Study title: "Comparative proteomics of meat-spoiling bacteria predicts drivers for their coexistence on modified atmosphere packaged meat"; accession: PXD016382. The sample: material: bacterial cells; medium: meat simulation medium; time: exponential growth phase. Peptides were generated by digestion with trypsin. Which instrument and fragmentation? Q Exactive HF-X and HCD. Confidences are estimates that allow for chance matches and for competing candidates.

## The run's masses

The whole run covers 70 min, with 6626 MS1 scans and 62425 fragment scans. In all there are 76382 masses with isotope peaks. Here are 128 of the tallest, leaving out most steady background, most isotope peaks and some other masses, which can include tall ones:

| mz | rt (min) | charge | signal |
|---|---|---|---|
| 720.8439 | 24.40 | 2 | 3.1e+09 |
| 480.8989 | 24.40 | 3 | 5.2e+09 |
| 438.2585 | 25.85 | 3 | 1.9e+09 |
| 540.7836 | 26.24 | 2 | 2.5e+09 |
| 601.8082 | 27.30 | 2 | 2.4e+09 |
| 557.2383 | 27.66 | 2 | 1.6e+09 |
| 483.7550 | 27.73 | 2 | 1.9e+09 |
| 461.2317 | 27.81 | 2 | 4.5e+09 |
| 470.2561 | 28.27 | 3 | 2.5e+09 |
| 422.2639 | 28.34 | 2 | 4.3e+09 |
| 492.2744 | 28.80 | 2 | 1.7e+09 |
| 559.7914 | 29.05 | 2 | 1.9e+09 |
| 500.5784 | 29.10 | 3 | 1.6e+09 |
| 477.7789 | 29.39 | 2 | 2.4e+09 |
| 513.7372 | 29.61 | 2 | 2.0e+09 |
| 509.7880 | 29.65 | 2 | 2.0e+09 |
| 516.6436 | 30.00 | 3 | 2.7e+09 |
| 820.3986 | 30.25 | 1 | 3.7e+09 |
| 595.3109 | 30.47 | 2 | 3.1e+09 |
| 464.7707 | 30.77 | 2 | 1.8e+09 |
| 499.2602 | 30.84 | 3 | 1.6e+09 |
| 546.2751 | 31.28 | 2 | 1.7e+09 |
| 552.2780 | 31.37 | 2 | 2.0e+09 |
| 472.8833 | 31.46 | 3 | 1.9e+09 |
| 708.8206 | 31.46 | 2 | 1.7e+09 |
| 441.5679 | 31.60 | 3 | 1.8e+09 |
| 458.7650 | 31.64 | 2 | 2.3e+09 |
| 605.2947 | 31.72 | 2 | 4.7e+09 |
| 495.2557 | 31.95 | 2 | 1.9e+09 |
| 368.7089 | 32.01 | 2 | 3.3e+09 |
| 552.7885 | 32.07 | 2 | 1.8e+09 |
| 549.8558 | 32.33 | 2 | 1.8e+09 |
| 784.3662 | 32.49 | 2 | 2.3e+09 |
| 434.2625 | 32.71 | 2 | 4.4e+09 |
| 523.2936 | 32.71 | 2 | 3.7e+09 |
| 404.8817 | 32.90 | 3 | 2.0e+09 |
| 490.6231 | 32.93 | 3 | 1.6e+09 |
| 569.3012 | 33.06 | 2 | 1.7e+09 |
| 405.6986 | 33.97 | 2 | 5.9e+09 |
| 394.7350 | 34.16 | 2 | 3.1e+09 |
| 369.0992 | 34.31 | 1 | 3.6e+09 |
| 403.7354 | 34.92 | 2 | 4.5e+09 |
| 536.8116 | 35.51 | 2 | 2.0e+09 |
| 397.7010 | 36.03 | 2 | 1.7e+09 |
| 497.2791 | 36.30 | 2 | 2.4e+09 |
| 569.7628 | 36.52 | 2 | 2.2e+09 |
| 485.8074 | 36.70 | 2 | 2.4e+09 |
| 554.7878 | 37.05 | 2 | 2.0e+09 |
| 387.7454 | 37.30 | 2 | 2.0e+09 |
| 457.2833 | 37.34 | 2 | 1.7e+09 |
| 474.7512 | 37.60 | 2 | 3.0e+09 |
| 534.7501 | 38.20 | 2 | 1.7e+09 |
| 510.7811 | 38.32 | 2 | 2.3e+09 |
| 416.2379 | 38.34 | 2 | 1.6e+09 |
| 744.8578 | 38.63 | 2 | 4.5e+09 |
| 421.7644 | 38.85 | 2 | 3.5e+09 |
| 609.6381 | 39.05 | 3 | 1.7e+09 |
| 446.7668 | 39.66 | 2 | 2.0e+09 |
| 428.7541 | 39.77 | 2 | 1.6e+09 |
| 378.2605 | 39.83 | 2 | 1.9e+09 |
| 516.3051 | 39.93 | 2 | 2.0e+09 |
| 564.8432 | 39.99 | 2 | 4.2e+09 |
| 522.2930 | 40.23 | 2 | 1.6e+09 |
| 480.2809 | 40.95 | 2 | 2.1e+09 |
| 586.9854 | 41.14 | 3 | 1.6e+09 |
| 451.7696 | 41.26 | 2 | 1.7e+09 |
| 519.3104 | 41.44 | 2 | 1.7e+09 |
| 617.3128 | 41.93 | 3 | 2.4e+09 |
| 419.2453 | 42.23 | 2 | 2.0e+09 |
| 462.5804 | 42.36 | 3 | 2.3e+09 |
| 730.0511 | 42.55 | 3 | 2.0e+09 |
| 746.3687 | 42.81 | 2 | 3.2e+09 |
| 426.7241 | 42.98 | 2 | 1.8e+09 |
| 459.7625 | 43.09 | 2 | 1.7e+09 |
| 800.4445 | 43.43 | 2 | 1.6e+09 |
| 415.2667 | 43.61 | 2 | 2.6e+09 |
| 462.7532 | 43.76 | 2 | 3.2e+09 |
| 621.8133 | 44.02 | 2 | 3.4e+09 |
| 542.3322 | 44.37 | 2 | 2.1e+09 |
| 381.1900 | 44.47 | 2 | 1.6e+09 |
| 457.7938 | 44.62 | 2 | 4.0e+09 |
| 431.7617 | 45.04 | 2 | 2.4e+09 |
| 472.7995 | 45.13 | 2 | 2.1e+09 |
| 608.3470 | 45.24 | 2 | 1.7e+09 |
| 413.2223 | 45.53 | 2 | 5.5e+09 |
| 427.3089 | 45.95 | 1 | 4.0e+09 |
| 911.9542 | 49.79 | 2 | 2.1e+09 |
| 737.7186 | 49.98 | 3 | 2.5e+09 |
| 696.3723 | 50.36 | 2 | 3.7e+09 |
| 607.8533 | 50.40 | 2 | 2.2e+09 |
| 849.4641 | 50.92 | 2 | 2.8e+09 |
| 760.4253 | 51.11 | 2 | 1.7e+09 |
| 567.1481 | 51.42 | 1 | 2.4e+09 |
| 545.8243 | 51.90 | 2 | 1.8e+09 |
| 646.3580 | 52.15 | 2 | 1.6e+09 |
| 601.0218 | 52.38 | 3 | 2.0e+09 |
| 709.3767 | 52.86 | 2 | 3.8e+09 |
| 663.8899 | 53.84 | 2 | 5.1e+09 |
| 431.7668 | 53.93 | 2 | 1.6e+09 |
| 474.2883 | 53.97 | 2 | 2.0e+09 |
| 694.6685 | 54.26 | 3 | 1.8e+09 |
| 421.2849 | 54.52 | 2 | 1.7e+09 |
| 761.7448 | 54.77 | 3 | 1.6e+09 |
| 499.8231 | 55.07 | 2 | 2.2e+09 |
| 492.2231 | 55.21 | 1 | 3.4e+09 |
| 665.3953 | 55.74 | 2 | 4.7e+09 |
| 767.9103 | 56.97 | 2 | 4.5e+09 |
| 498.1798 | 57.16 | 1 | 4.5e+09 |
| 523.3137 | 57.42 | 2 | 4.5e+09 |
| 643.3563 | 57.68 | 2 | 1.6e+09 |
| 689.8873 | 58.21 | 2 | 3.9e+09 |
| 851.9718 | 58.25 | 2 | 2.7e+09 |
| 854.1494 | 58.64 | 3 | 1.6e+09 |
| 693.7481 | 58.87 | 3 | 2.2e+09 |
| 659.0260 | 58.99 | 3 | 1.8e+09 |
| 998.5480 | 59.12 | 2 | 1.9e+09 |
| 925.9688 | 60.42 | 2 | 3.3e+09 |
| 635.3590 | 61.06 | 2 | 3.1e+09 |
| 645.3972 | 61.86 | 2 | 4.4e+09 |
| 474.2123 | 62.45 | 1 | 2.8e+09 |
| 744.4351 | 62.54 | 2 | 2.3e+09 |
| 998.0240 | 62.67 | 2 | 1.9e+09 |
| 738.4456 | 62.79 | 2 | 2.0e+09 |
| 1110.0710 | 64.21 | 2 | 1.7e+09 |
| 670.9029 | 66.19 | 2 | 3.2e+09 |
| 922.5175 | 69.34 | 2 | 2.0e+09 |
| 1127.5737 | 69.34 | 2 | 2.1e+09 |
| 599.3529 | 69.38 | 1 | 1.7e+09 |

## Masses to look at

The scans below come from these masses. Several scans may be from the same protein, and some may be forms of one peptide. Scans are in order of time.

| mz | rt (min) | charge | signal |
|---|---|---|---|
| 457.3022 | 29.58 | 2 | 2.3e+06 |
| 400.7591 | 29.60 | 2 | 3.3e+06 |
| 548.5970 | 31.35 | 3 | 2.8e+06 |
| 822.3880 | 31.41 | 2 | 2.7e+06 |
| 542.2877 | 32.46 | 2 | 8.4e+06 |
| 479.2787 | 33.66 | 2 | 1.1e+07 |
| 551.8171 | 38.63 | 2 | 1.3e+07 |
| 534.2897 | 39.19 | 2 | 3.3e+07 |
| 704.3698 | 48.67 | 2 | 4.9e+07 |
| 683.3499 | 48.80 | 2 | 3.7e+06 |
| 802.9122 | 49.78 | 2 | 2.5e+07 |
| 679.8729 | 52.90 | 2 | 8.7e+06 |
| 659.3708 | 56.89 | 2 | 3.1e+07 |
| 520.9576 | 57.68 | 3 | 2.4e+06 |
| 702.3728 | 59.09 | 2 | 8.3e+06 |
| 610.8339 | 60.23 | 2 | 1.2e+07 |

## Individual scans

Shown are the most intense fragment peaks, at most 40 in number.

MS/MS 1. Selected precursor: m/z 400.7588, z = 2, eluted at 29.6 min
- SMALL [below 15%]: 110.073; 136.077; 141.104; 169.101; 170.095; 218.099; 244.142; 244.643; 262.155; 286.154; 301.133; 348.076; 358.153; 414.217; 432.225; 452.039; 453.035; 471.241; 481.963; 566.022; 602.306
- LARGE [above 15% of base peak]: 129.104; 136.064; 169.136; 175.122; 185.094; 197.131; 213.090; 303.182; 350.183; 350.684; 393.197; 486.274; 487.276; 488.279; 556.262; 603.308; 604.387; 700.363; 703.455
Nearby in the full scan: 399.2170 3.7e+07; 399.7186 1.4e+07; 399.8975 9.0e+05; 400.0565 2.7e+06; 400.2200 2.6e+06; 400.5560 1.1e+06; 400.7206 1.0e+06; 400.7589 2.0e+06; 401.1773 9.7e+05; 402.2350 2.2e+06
Matched peaks:
169.136 → a2+
175.122 → y1+
197.131 → b2+
604.387 → y5+
703.455 → y6+
Candidates, best first:
- PVSTLKR	0.80
Protein: Resolvase/invertase-type recombinase catalytic domain-containing protein (BN424_pb0006, A0A1Z5AYZ9), if the peptide is right

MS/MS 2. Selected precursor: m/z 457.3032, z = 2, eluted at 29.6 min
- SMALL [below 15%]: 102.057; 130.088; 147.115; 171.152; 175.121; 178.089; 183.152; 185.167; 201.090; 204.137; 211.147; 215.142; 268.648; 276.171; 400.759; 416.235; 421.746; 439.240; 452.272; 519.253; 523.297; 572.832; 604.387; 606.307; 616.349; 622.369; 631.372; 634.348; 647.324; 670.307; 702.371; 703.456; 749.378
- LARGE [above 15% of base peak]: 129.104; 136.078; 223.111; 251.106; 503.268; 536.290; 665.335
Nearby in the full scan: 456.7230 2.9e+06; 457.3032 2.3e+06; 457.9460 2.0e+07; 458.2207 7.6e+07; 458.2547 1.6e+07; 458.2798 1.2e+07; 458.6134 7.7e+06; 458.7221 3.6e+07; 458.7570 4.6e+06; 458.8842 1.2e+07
Matched peaks:
175.121 → y1+
183.152 → a2+
211.147 → b2+
400.759 → y7++
604.387 → y5+
703.456 → y6+
Candidates, best first:
- IPVSTLKR	0.65
Protein: Resolvase/invertase-type recombinase catalytic domain-containing protein (BN424_pb0006, A0A1Z5AYZ9), if the peptide is right

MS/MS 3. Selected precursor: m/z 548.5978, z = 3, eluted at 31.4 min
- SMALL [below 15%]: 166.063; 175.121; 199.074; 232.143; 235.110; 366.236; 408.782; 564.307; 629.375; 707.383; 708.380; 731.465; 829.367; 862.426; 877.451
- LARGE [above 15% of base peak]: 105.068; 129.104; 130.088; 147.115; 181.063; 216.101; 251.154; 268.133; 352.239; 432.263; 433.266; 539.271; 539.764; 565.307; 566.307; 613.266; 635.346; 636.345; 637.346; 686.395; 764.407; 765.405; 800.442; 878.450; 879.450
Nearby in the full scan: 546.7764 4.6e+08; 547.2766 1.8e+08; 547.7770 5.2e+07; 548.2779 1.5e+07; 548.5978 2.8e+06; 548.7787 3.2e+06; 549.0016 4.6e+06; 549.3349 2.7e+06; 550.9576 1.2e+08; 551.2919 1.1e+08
Matched peaks:
130.088 → y1-NH3+
147.115 → y1+
613.266 → b5+
Candidates, best first:
- DRPDEADQNDVELK	0.60
Protein: MazG-like family protein (RAK27_14295, A0AAW9JW59), if the peptide is right

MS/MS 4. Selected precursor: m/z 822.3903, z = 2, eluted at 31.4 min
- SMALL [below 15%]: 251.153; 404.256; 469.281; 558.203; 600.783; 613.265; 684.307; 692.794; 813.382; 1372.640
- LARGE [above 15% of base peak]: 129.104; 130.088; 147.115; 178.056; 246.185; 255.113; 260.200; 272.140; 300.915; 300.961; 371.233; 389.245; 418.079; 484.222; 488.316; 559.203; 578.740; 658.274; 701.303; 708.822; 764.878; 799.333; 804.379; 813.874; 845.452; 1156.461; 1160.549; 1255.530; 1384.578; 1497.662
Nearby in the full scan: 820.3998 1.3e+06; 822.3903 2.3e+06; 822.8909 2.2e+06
Matched peaks:
129.104 → y1-H2O+
130.088 → y1-NH3+
147.115 → y1+
255.113 → b2-NH3+
260.200 → y2+
272.140 → b2+
371.233 → y3-H2O+
389.245 → y3+
484.222 → b4+
488.316 → y4+
578.740 → b10++
613.265 → b5+
684.307 → b6+
692.794 → b12++
764.878 → y13++
799.333 → b7+
813.382 → prec-H2O++
813.874 → prec-NH3++
845.452 → y7+
1156.461 → b10+
1160.549 → y10+
1255.530 → b11+
1372.640 → y12+
1384.578 → b12+
1497.662 → b13+
Candidates, best first:
- DRPDEADQNDVELK	0.99
Protein: MazG-like family protein (RAK27_14295, A0AAW9JW59)

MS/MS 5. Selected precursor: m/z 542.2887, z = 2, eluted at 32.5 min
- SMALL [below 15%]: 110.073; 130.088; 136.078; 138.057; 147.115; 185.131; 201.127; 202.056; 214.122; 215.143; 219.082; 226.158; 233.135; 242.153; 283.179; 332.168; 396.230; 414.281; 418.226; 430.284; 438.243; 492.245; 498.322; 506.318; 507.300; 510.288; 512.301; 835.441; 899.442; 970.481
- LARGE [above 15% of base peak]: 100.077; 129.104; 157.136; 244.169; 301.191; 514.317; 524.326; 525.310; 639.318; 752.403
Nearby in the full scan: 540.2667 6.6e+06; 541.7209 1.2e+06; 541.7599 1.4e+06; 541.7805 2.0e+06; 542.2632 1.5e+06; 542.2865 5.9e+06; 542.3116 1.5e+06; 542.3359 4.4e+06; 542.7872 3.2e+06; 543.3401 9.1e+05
Matched peaks:
129.104 → y1-H2O+
130.088 → y1-NH3+
136.078 → imm. Y
147.115 → y1+
157.136 → a2+
185.131 → b2+
332.168 → b3+
438.243 → y3+
510.288 → prec-CH4SO++
639.318 → y5+
752.403 → y6+
835.441 → y7-CH4SO+
899.442 → y7+
970.481 → y8+
Candidates, best first:
- LAM(+15.99)ISNYQK	0.99
Protein: Uncharacterized protein (RAK27_17335, A0AAW9K3Q7)

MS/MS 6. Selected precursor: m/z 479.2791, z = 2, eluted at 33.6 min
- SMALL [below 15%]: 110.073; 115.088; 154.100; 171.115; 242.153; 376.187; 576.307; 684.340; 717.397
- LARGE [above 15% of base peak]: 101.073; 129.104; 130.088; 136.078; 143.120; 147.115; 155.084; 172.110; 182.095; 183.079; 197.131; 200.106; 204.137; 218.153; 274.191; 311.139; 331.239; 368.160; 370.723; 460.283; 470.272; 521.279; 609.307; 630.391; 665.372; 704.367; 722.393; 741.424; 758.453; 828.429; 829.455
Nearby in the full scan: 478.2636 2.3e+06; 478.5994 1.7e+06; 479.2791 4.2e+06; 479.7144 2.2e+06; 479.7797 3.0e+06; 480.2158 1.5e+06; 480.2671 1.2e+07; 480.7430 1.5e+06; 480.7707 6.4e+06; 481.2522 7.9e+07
Matched peaks:
101.073 → a1+
129.104 → y1-H2O+
130.088 → y1-NH3+
143.120 → int. GI-CO
147.115 → y1+
171.115 → int. GI
172.110 → a2+
182.095 → b2-H2O+
183.079 → b2-NH3+
200.106 → b2+
218.153 → y2+
311.139 → b3-NH3+
331.239 → y3+
368.160 → b4-NH3+
370.723 → y7-H2O++
460.283 → y4+
470.272 → prec-H2O++
609.307 → b6-H2O+
630.391 → y6+
722.393 → b7-H2O+
741.424 → y7-NH3+
758.453 → y7+
Candidates, best first:
- QAQGIELAK	0.99
Protein: Resolvase/invertase-type recombinase catalytic domain-containing protein (BN424_pb0006, A0A1Z5AYZ9)

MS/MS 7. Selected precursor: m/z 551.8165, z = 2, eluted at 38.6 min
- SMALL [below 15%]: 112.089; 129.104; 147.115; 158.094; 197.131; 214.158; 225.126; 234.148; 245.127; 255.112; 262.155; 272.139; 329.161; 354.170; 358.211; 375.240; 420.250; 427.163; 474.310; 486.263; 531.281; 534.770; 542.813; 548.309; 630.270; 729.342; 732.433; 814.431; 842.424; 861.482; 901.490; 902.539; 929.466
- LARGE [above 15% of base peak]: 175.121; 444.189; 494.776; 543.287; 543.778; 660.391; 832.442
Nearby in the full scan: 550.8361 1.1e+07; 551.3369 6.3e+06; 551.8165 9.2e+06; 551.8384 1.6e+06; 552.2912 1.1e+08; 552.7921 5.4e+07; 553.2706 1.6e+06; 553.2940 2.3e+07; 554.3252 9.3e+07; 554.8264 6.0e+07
Matched peaks:
129.104 → y1-H2O+
147.115 → y1+
214.158 → a2+
225.126 → b2-NH3+
234.148 → y2+
354.170 → b3-NH3+
358.211 → y7-NH3++
420.250 → y4+
531.281 → y5-NH3+
542.813 → prec-H2O++
548.309 → y5+
732.433 → y7+
861.482 → y8+
Candidates, best first:
- QLEALQSVSK	0.99
Protein: Resolvase/invertase-type recombinase catalytic domain-containing protein (BN424_pb0006, A0A1Z5AYZ9)

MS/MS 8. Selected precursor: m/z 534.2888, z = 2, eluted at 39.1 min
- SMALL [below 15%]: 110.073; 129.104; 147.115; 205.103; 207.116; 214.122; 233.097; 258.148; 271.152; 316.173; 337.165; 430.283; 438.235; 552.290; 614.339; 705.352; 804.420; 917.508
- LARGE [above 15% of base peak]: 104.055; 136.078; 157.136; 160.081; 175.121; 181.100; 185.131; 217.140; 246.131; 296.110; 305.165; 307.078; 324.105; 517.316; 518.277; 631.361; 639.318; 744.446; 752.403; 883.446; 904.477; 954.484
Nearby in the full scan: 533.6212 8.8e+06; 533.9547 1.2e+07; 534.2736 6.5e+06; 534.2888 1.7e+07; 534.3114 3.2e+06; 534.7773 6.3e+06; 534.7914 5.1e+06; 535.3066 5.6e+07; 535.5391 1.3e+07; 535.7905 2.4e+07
Relative to scan 5, this peptide measures about 16.00 Da lighter. The peaks in common include scan 5's b2+, y1+, y5+ and y6+. Moved by the same mass: that scan's b3+ to 316.173, y7+ to 883.446, y8+ to 954.484.
Matched peaks:
104.055 → imm. M
129.104 → y1-H2O+
136.078 → imm. Y
147.115 → y1+
157.136 → a2+
185.131 → b2+
258.148 → y2-NH3+
316.173 → b3+
552.290 → y4+
639.318 → y5+
752.403 → y6+
883.446 → y7+
954.484 → y8+
Candidates, best first:
- LAMISNYQK	0.99
Protein: Uncharacterized protein (RAK27_17335, A0AAW9K3Q7)

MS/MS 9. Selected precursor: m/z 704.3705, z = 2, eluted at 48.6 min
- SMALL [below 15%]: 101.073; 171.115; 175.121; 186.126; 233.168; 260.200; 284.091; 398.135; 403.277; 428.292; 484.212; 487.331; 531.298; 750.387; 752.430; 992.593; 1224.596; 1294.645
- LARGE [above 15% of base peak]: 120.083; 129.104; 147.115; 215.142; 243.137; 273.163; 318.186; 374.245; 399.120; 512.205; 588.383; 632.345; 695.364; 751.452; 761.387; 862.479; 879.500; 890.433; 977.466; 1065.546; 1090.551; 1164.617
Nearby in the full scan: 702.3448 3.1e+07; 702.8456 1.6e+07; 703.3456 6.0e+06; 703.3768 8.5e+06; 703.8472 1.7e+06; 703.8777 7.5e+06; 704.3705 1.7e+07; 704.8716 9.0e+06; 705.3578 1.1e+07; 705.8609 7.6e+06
Matched peaks:
120.083 → imm. F
171.115 → b2+
175.121 → y1+
318.186 → b3+
531.298 → y5+
632.345 → y6+
695.364 → prec-H2O++
761.387 → y7+
890.433 → y8+
977.466 → y9+
1090.551 → y10+
1294.645 → y12+
Candidates, best first:
- IGFLSEETGEVAR	0.99
Protein: MazG-like family protein (RAK27_14295, A0AAW9JW59)

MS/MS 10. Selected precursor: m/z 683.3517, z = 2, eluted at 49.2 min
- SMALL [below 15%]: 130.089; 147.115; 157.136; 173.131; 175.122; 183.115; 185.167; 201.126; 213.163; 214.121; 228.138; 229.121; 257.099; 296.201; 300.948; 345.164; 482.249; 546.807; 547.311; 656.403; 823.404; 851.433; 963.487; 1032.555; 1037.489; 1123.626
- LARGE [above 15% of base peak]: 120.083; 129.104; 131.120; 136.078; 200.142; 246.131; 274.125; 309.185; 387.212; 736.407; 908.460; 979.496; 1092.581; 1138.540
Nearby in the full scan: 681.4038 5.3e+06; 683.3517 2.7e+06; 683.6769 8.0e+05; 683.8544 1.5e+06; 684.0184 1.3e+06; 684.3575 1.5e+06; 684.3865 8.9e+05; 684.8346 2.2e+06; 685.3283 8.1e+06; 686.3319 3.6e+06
Matched peaks:
136.078 → imm. Y
175.122 → y1+
201.126 → int. EV-CO
229.121 → int. EV
246.131 → a2+
274.125 → b2+
345.164 → int. C(+57.02)LA
387.212 → b3+
736.407 → y6+
851.433 → y7+
908.460 → y8+
979.496 → y9+
1092.581 → y10+
Candidates, best first:
- IC(+57.02)LAGDGEVYLR	0.99
Protein: Uncharacterized protein (RAK27_17335, A0AAW9K3Q7)

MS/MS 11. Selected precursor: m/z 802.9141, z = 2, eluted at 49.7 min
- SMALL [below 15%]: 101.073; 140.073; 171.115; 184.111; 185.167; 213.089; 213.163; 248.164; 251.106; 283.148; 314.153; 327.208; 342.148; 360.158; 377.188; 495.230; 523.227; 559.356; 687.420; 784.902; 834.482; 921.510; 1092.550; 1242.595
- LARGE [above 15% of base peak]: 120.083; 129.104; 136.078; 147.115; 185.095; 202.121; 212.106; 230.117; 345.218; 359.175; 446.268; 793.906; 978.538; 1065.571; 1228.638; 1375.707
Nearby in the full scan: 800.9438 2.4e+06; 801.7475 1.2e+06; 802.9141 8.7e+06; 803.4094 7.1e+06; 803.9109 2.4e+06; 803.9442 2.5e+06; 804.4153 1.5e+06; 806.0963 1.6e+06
Matched peaks:
101.073 → a1+
120.083 → imm. F
129.104 → y1-H2O+
136.078 → imm. Y
147.115 → y1+
202.121 → a2+
212.106 → b2-H2O+
213.089 → b2-NH3+
230.117 → b2+
248.164 → y2+
251.106 → int. YS
327.208 → y3-H2O+
345.218 → y3+
359.175 → b3-H2O+
360.158 → b3-NH3+
377.188 → b3+
446.268 → y4+
523.227 → b4-NH3+
559.356 → y5+
793.906 → prec-H2O++
834.482 → y7+
921.510 → y8+
978.538 → y9+
1065.571 → y10+
1228.638 → y11+
1242.595 → b11-H2O+
1375.707 → y12+
Candidates, best first:
- QTFYSGSFQLTPTK	0.99
Protein: Uncharacterized protein (RAK27_17335, A0AAW9K3Q7)

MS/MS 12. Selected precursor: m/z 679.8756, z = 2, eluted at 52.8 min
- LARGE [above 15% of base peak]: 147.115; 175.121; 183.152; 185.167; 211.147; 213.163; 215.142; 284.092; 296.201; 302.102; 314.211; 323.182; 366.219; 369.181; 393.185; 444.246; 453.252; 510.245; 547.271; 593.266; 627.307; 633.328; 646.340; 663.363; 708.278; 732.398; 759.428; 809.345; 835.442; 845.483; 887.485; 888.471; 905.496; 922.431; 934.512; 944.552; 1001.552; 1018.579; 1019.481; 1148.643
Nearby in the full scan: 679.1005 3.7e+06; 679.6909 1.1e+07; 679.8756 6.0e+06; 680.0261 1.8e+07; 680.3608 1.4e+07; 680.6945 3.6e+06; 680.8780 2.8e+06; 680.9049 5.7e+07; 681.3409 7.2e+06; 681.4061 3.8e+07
Matched peaks:
175.121 → y1+
284.092 → b3-H2O+
302.102 → b3+
633.328 → y5+
732.398 → y6+
845.483 → y7+
944.552 → y8+
Candidates, best first:
- EGDIVIVTELDR	0.90
Protein: Resolvase/invertase-type recombinase catalytic domain-containing protein (BN424_pb0006, A0A1Z5AYZ9)
Looks chimeric with: QGIQHVIEIPLTDAEMDK (3+), giving y1+ 147.115, y3+ 393.185, y5+ 593.266, b6+ 663.363, y7+ 809.345, b8+ 905.496, y8+ 922.431, b9+ 1018.579, y9+ 1019.481

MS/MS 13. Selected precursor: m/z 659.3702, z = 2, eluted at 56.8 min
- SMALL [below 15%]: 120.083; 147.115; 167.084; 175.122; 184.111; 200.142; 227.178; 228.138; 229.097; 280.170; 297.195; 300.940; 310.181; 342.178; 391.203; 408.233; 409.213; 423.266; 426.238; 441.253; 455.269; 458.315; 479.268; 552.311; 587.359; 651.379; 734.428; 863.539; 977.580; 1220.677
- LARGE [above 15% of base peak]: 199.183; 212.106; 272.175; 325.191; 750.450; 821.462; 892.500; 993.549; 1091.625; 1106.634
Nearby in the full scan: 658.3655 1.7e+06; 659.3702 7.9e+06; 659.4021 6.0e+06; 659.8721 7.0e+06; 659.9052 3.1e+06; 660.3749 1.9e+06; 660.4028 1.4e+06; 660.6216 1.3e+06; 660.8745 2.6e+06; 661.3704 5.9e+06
Matched peaks:
120.083 → imm. F
175.122 → y1+
184.111 → a2+
199.183 → int. IL-CO
200.142 → int. NI-CO
212.106 → b2+
227.178 → int. IL
228.138 → int. NI
297.195 → a3+
325.191 → b3+
408.233 → b4-H2O+
409.213 → b4-NH3+
426.238 → b4+
458.315 → y4+
479.268 → b5-H2O+
587.359 → y5+
734.428 → y6+
821.462 → y7+
892.500 → y8+
993.549 → y9+
1106.634 → y10+
1220.677 → y11+
Candidates, best first:
- PNITASFEGILR	0.99
Protein: Uncharacterized protein (RAK27_17335, A0AAW9K3Q7)

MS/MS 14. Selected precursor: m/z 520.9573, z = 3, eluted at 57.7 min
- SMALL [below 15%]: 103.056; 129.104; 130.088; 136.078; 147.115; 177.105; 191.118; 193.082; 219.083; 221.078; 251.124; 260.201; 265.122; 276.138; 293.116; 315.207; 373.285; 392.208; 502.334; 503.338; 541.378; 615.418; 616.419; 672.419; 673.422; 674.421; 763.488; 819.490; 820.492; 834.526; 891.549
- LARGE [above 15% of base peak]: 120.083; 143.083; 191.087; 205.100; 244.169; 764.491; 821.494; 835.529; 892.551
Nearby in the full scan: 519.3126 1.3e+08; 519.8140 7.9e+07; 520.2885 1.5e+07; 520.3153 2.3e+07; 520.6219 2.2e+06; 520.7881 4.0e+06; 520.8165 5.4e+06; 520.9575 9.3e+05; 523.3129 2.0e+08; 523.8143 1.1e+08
Matched peaks: none made
Candidates, best first: no reliable match

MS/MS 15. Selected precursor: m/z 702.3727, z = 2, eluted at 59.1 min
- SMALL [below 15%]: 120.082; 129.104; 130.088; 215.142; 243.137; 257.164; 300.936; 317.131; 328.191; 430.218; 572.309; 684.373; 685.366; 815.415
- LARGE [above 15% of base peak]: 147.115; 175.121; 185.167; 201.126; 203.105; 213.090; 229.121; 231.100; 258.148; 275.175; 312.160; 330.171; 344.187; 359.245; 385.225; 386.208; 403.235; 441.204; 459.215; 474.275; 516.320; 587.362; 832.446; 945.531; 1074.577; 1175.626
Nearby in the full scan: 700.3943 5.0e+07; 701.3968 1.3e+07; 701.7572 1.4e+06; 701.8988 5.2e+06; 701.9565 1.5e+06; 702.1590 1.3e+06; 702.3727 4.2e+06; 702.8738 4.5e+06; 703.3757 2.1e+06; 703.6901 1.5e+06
Matched peaks:
129.104 → y1-H2O+
130.088 → y1-NH3+
147.115 → y1+
201.126 → a2+
203.105 → int. TE-CO
213.090 → int. TE-H2O
215.142 → int. LT
229.121 → b2+
231.100 → int. TE
243.137 → int. EI
257.164 → y2-H2O+
258.148 → y2-NH3+
275.175 → y2+
312.160 → b3-H2O+
317.131 → int. MNA
330.171 → b3+
344.187 → int. LTE
385.225 → y3-H2O+
386.208 → y3-NH3+
403.235 → y3+
430.218 → int. IMNA
441.204 → b4-H2O+
459.215 → b4+
516.320 → y4+
587.362 → y5+
684.373 → y6-NH3+
815.415 → y7-NH3+
832.446 → y7+
945.531 → y8+
1074.577 → y9+
1175.626 → y10+
Candidates, best first:
- DLTEIMNAIQQK	0.99
Protein: Resolvase/invertase-type recombinase catalytic domain-containing protein (BN424_pb0006, A0A1Z5AYZ9)

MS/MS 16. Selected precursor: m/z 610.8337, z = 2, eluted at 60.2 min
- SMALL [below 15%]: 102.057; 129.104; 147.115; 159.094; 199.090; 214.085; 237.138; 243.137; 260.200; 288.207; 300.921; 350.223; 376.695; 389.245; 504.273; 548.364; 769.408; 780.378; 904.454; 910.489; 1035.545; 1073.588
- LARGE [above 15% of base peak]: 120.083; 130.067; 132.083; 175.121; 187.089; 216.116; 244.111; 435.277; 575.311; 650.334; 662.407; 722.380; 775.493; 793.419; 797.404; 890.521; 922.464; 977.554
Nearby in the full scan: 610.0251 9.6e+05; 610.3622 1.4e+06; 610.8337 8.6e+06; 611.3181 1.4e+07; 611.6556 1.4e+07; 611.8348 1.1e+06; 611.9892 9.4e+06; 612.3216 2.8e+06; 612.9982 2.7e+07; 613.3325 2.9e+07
Matched peaks:
120.083 → imm. F
159.094 → imm. W
175.121 → y1+
216.116 → a2+
244.111 → b2+
288.207 → y2+
435.277 → y3+
548.364 → y4+
662.407 → y5+
775.493 → y6+
890.521 → y7+
977.554 → y8+
Candidates, best first:
- GWSDLNIFIR	0.99
Protein: MazG-like family protein (RAK27_14295, A0AAW9JW59)
Looks chimeric with: VHIENGFIEAFADELK (3+), giving y1+ 147.115, b2+ 237.138, y2+ 260.200, b3+ 350.223, y3+ 389.245, y4+ 504.273, y5+ 575.311, b6+ 650.334, y6+ 722.380, y7+ 793.419, b7+ 797.404, b8+ 910.489, y8+ 922.464, y9+ 1035.545

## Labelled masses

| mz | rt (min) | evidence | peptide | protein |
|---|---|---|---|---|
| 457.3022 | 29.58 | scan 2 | IPVSTLKR (uncertain) | Resolvase/invertase-type recombinase catalytic domain-containing protein (A0A1Z5AYZ9), if the peptide is right |
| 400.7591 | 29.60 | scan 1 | PVSTLKR (uncertain) | Resolvase/invertase-type recombinase catalytic domain-containing protein (A0A1Z5AYZ9), if the peptide is right |
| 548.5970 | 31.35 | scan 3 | DRPDEADQNDVELK (uncertain) | MazG-like family protein (A0AAW9JW59), if the peptide is right |
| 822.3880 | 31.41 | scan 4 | DRPDEADQNDVELK | MazG-like family protein (A0AAW9JW59) |
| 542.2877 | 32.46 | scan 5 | LAM(+15.99)ISNYQK | Uncharacterized protein (A0AAW9K3Q7) |
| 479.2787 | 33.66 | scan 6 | QAQGIELAK | Resolvase/invertase-type recombinase catalytic domain-containing protein (A0A1Z5AYZ9) |
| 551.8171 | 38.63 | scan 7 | QLEALQSVSK | Resolvase/invertase-type recombinase catalytic domain-containing protein (A0A1Z5AYZ9) |
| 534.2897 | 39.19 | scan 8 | LAMISNYQK | Uncharacterized protein (A0AAW9K3Q7) |
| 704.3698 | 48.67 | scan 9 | IGFLSEETGEVAR | MazG-like family protein (A0AAW9JW59) |
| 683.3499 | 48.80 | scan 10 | IC(+57.02)LAGDGEVYLR | Uncharacterized protein (A0AAW9K3Q7) |
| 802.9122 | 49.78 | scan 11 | QTFYSGSFQLTPTK | Uncharacterized protein (A0AAW9K3Q7) |
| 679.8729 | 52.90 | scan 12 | EGDIVIVTELDR | Resolvase/invertase-type recombinase catalytic domain-containing protein (A0A1Z5AYZ9) |
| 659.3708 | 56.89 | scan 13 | PNITASFEGILR | Uncharacterized protein (A0AAW9K3Q7) |
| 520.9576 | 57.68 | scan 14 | not assigned | - |
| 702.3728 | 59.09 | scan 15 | DLTEIMNAIQQK | Resolvase/invertase-type recombinase catalytic domain-containing protein (A0A1Z5AYZ9) |
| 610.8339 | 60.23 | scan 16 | GWSDLNIFIR | MazG-like family protein (A0AAW9JW59) |

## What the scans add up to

- Scans 4, 9 and 16: 3 peptides of MazG-like family protein (RAK27_14295, A0AAW9JW59). These scans cover residues 18-40 and 50-63 of its 106 residues. Scan 3 may belong here too.
- Scans 5, 8, 10, 11 and 13: 4 peptides of Uncharacterized protein (RAK27_17335, A0AAW9K3Q7). These scans cover residues 2-13, 28-41, 65-73 and 94-105 of its 140 residues.
- Scans 6, 7, 12 and 15: 4 peptides of Resolvase/invertase-type recombinase catalytic domain-containing protein (BN424_pb0006, A0A1Z5AYZ9). These scans cover residues 19-28, 53-64, 71-82 and 129-137 of its 196 residues. Scans 1 and 2 may belong here too.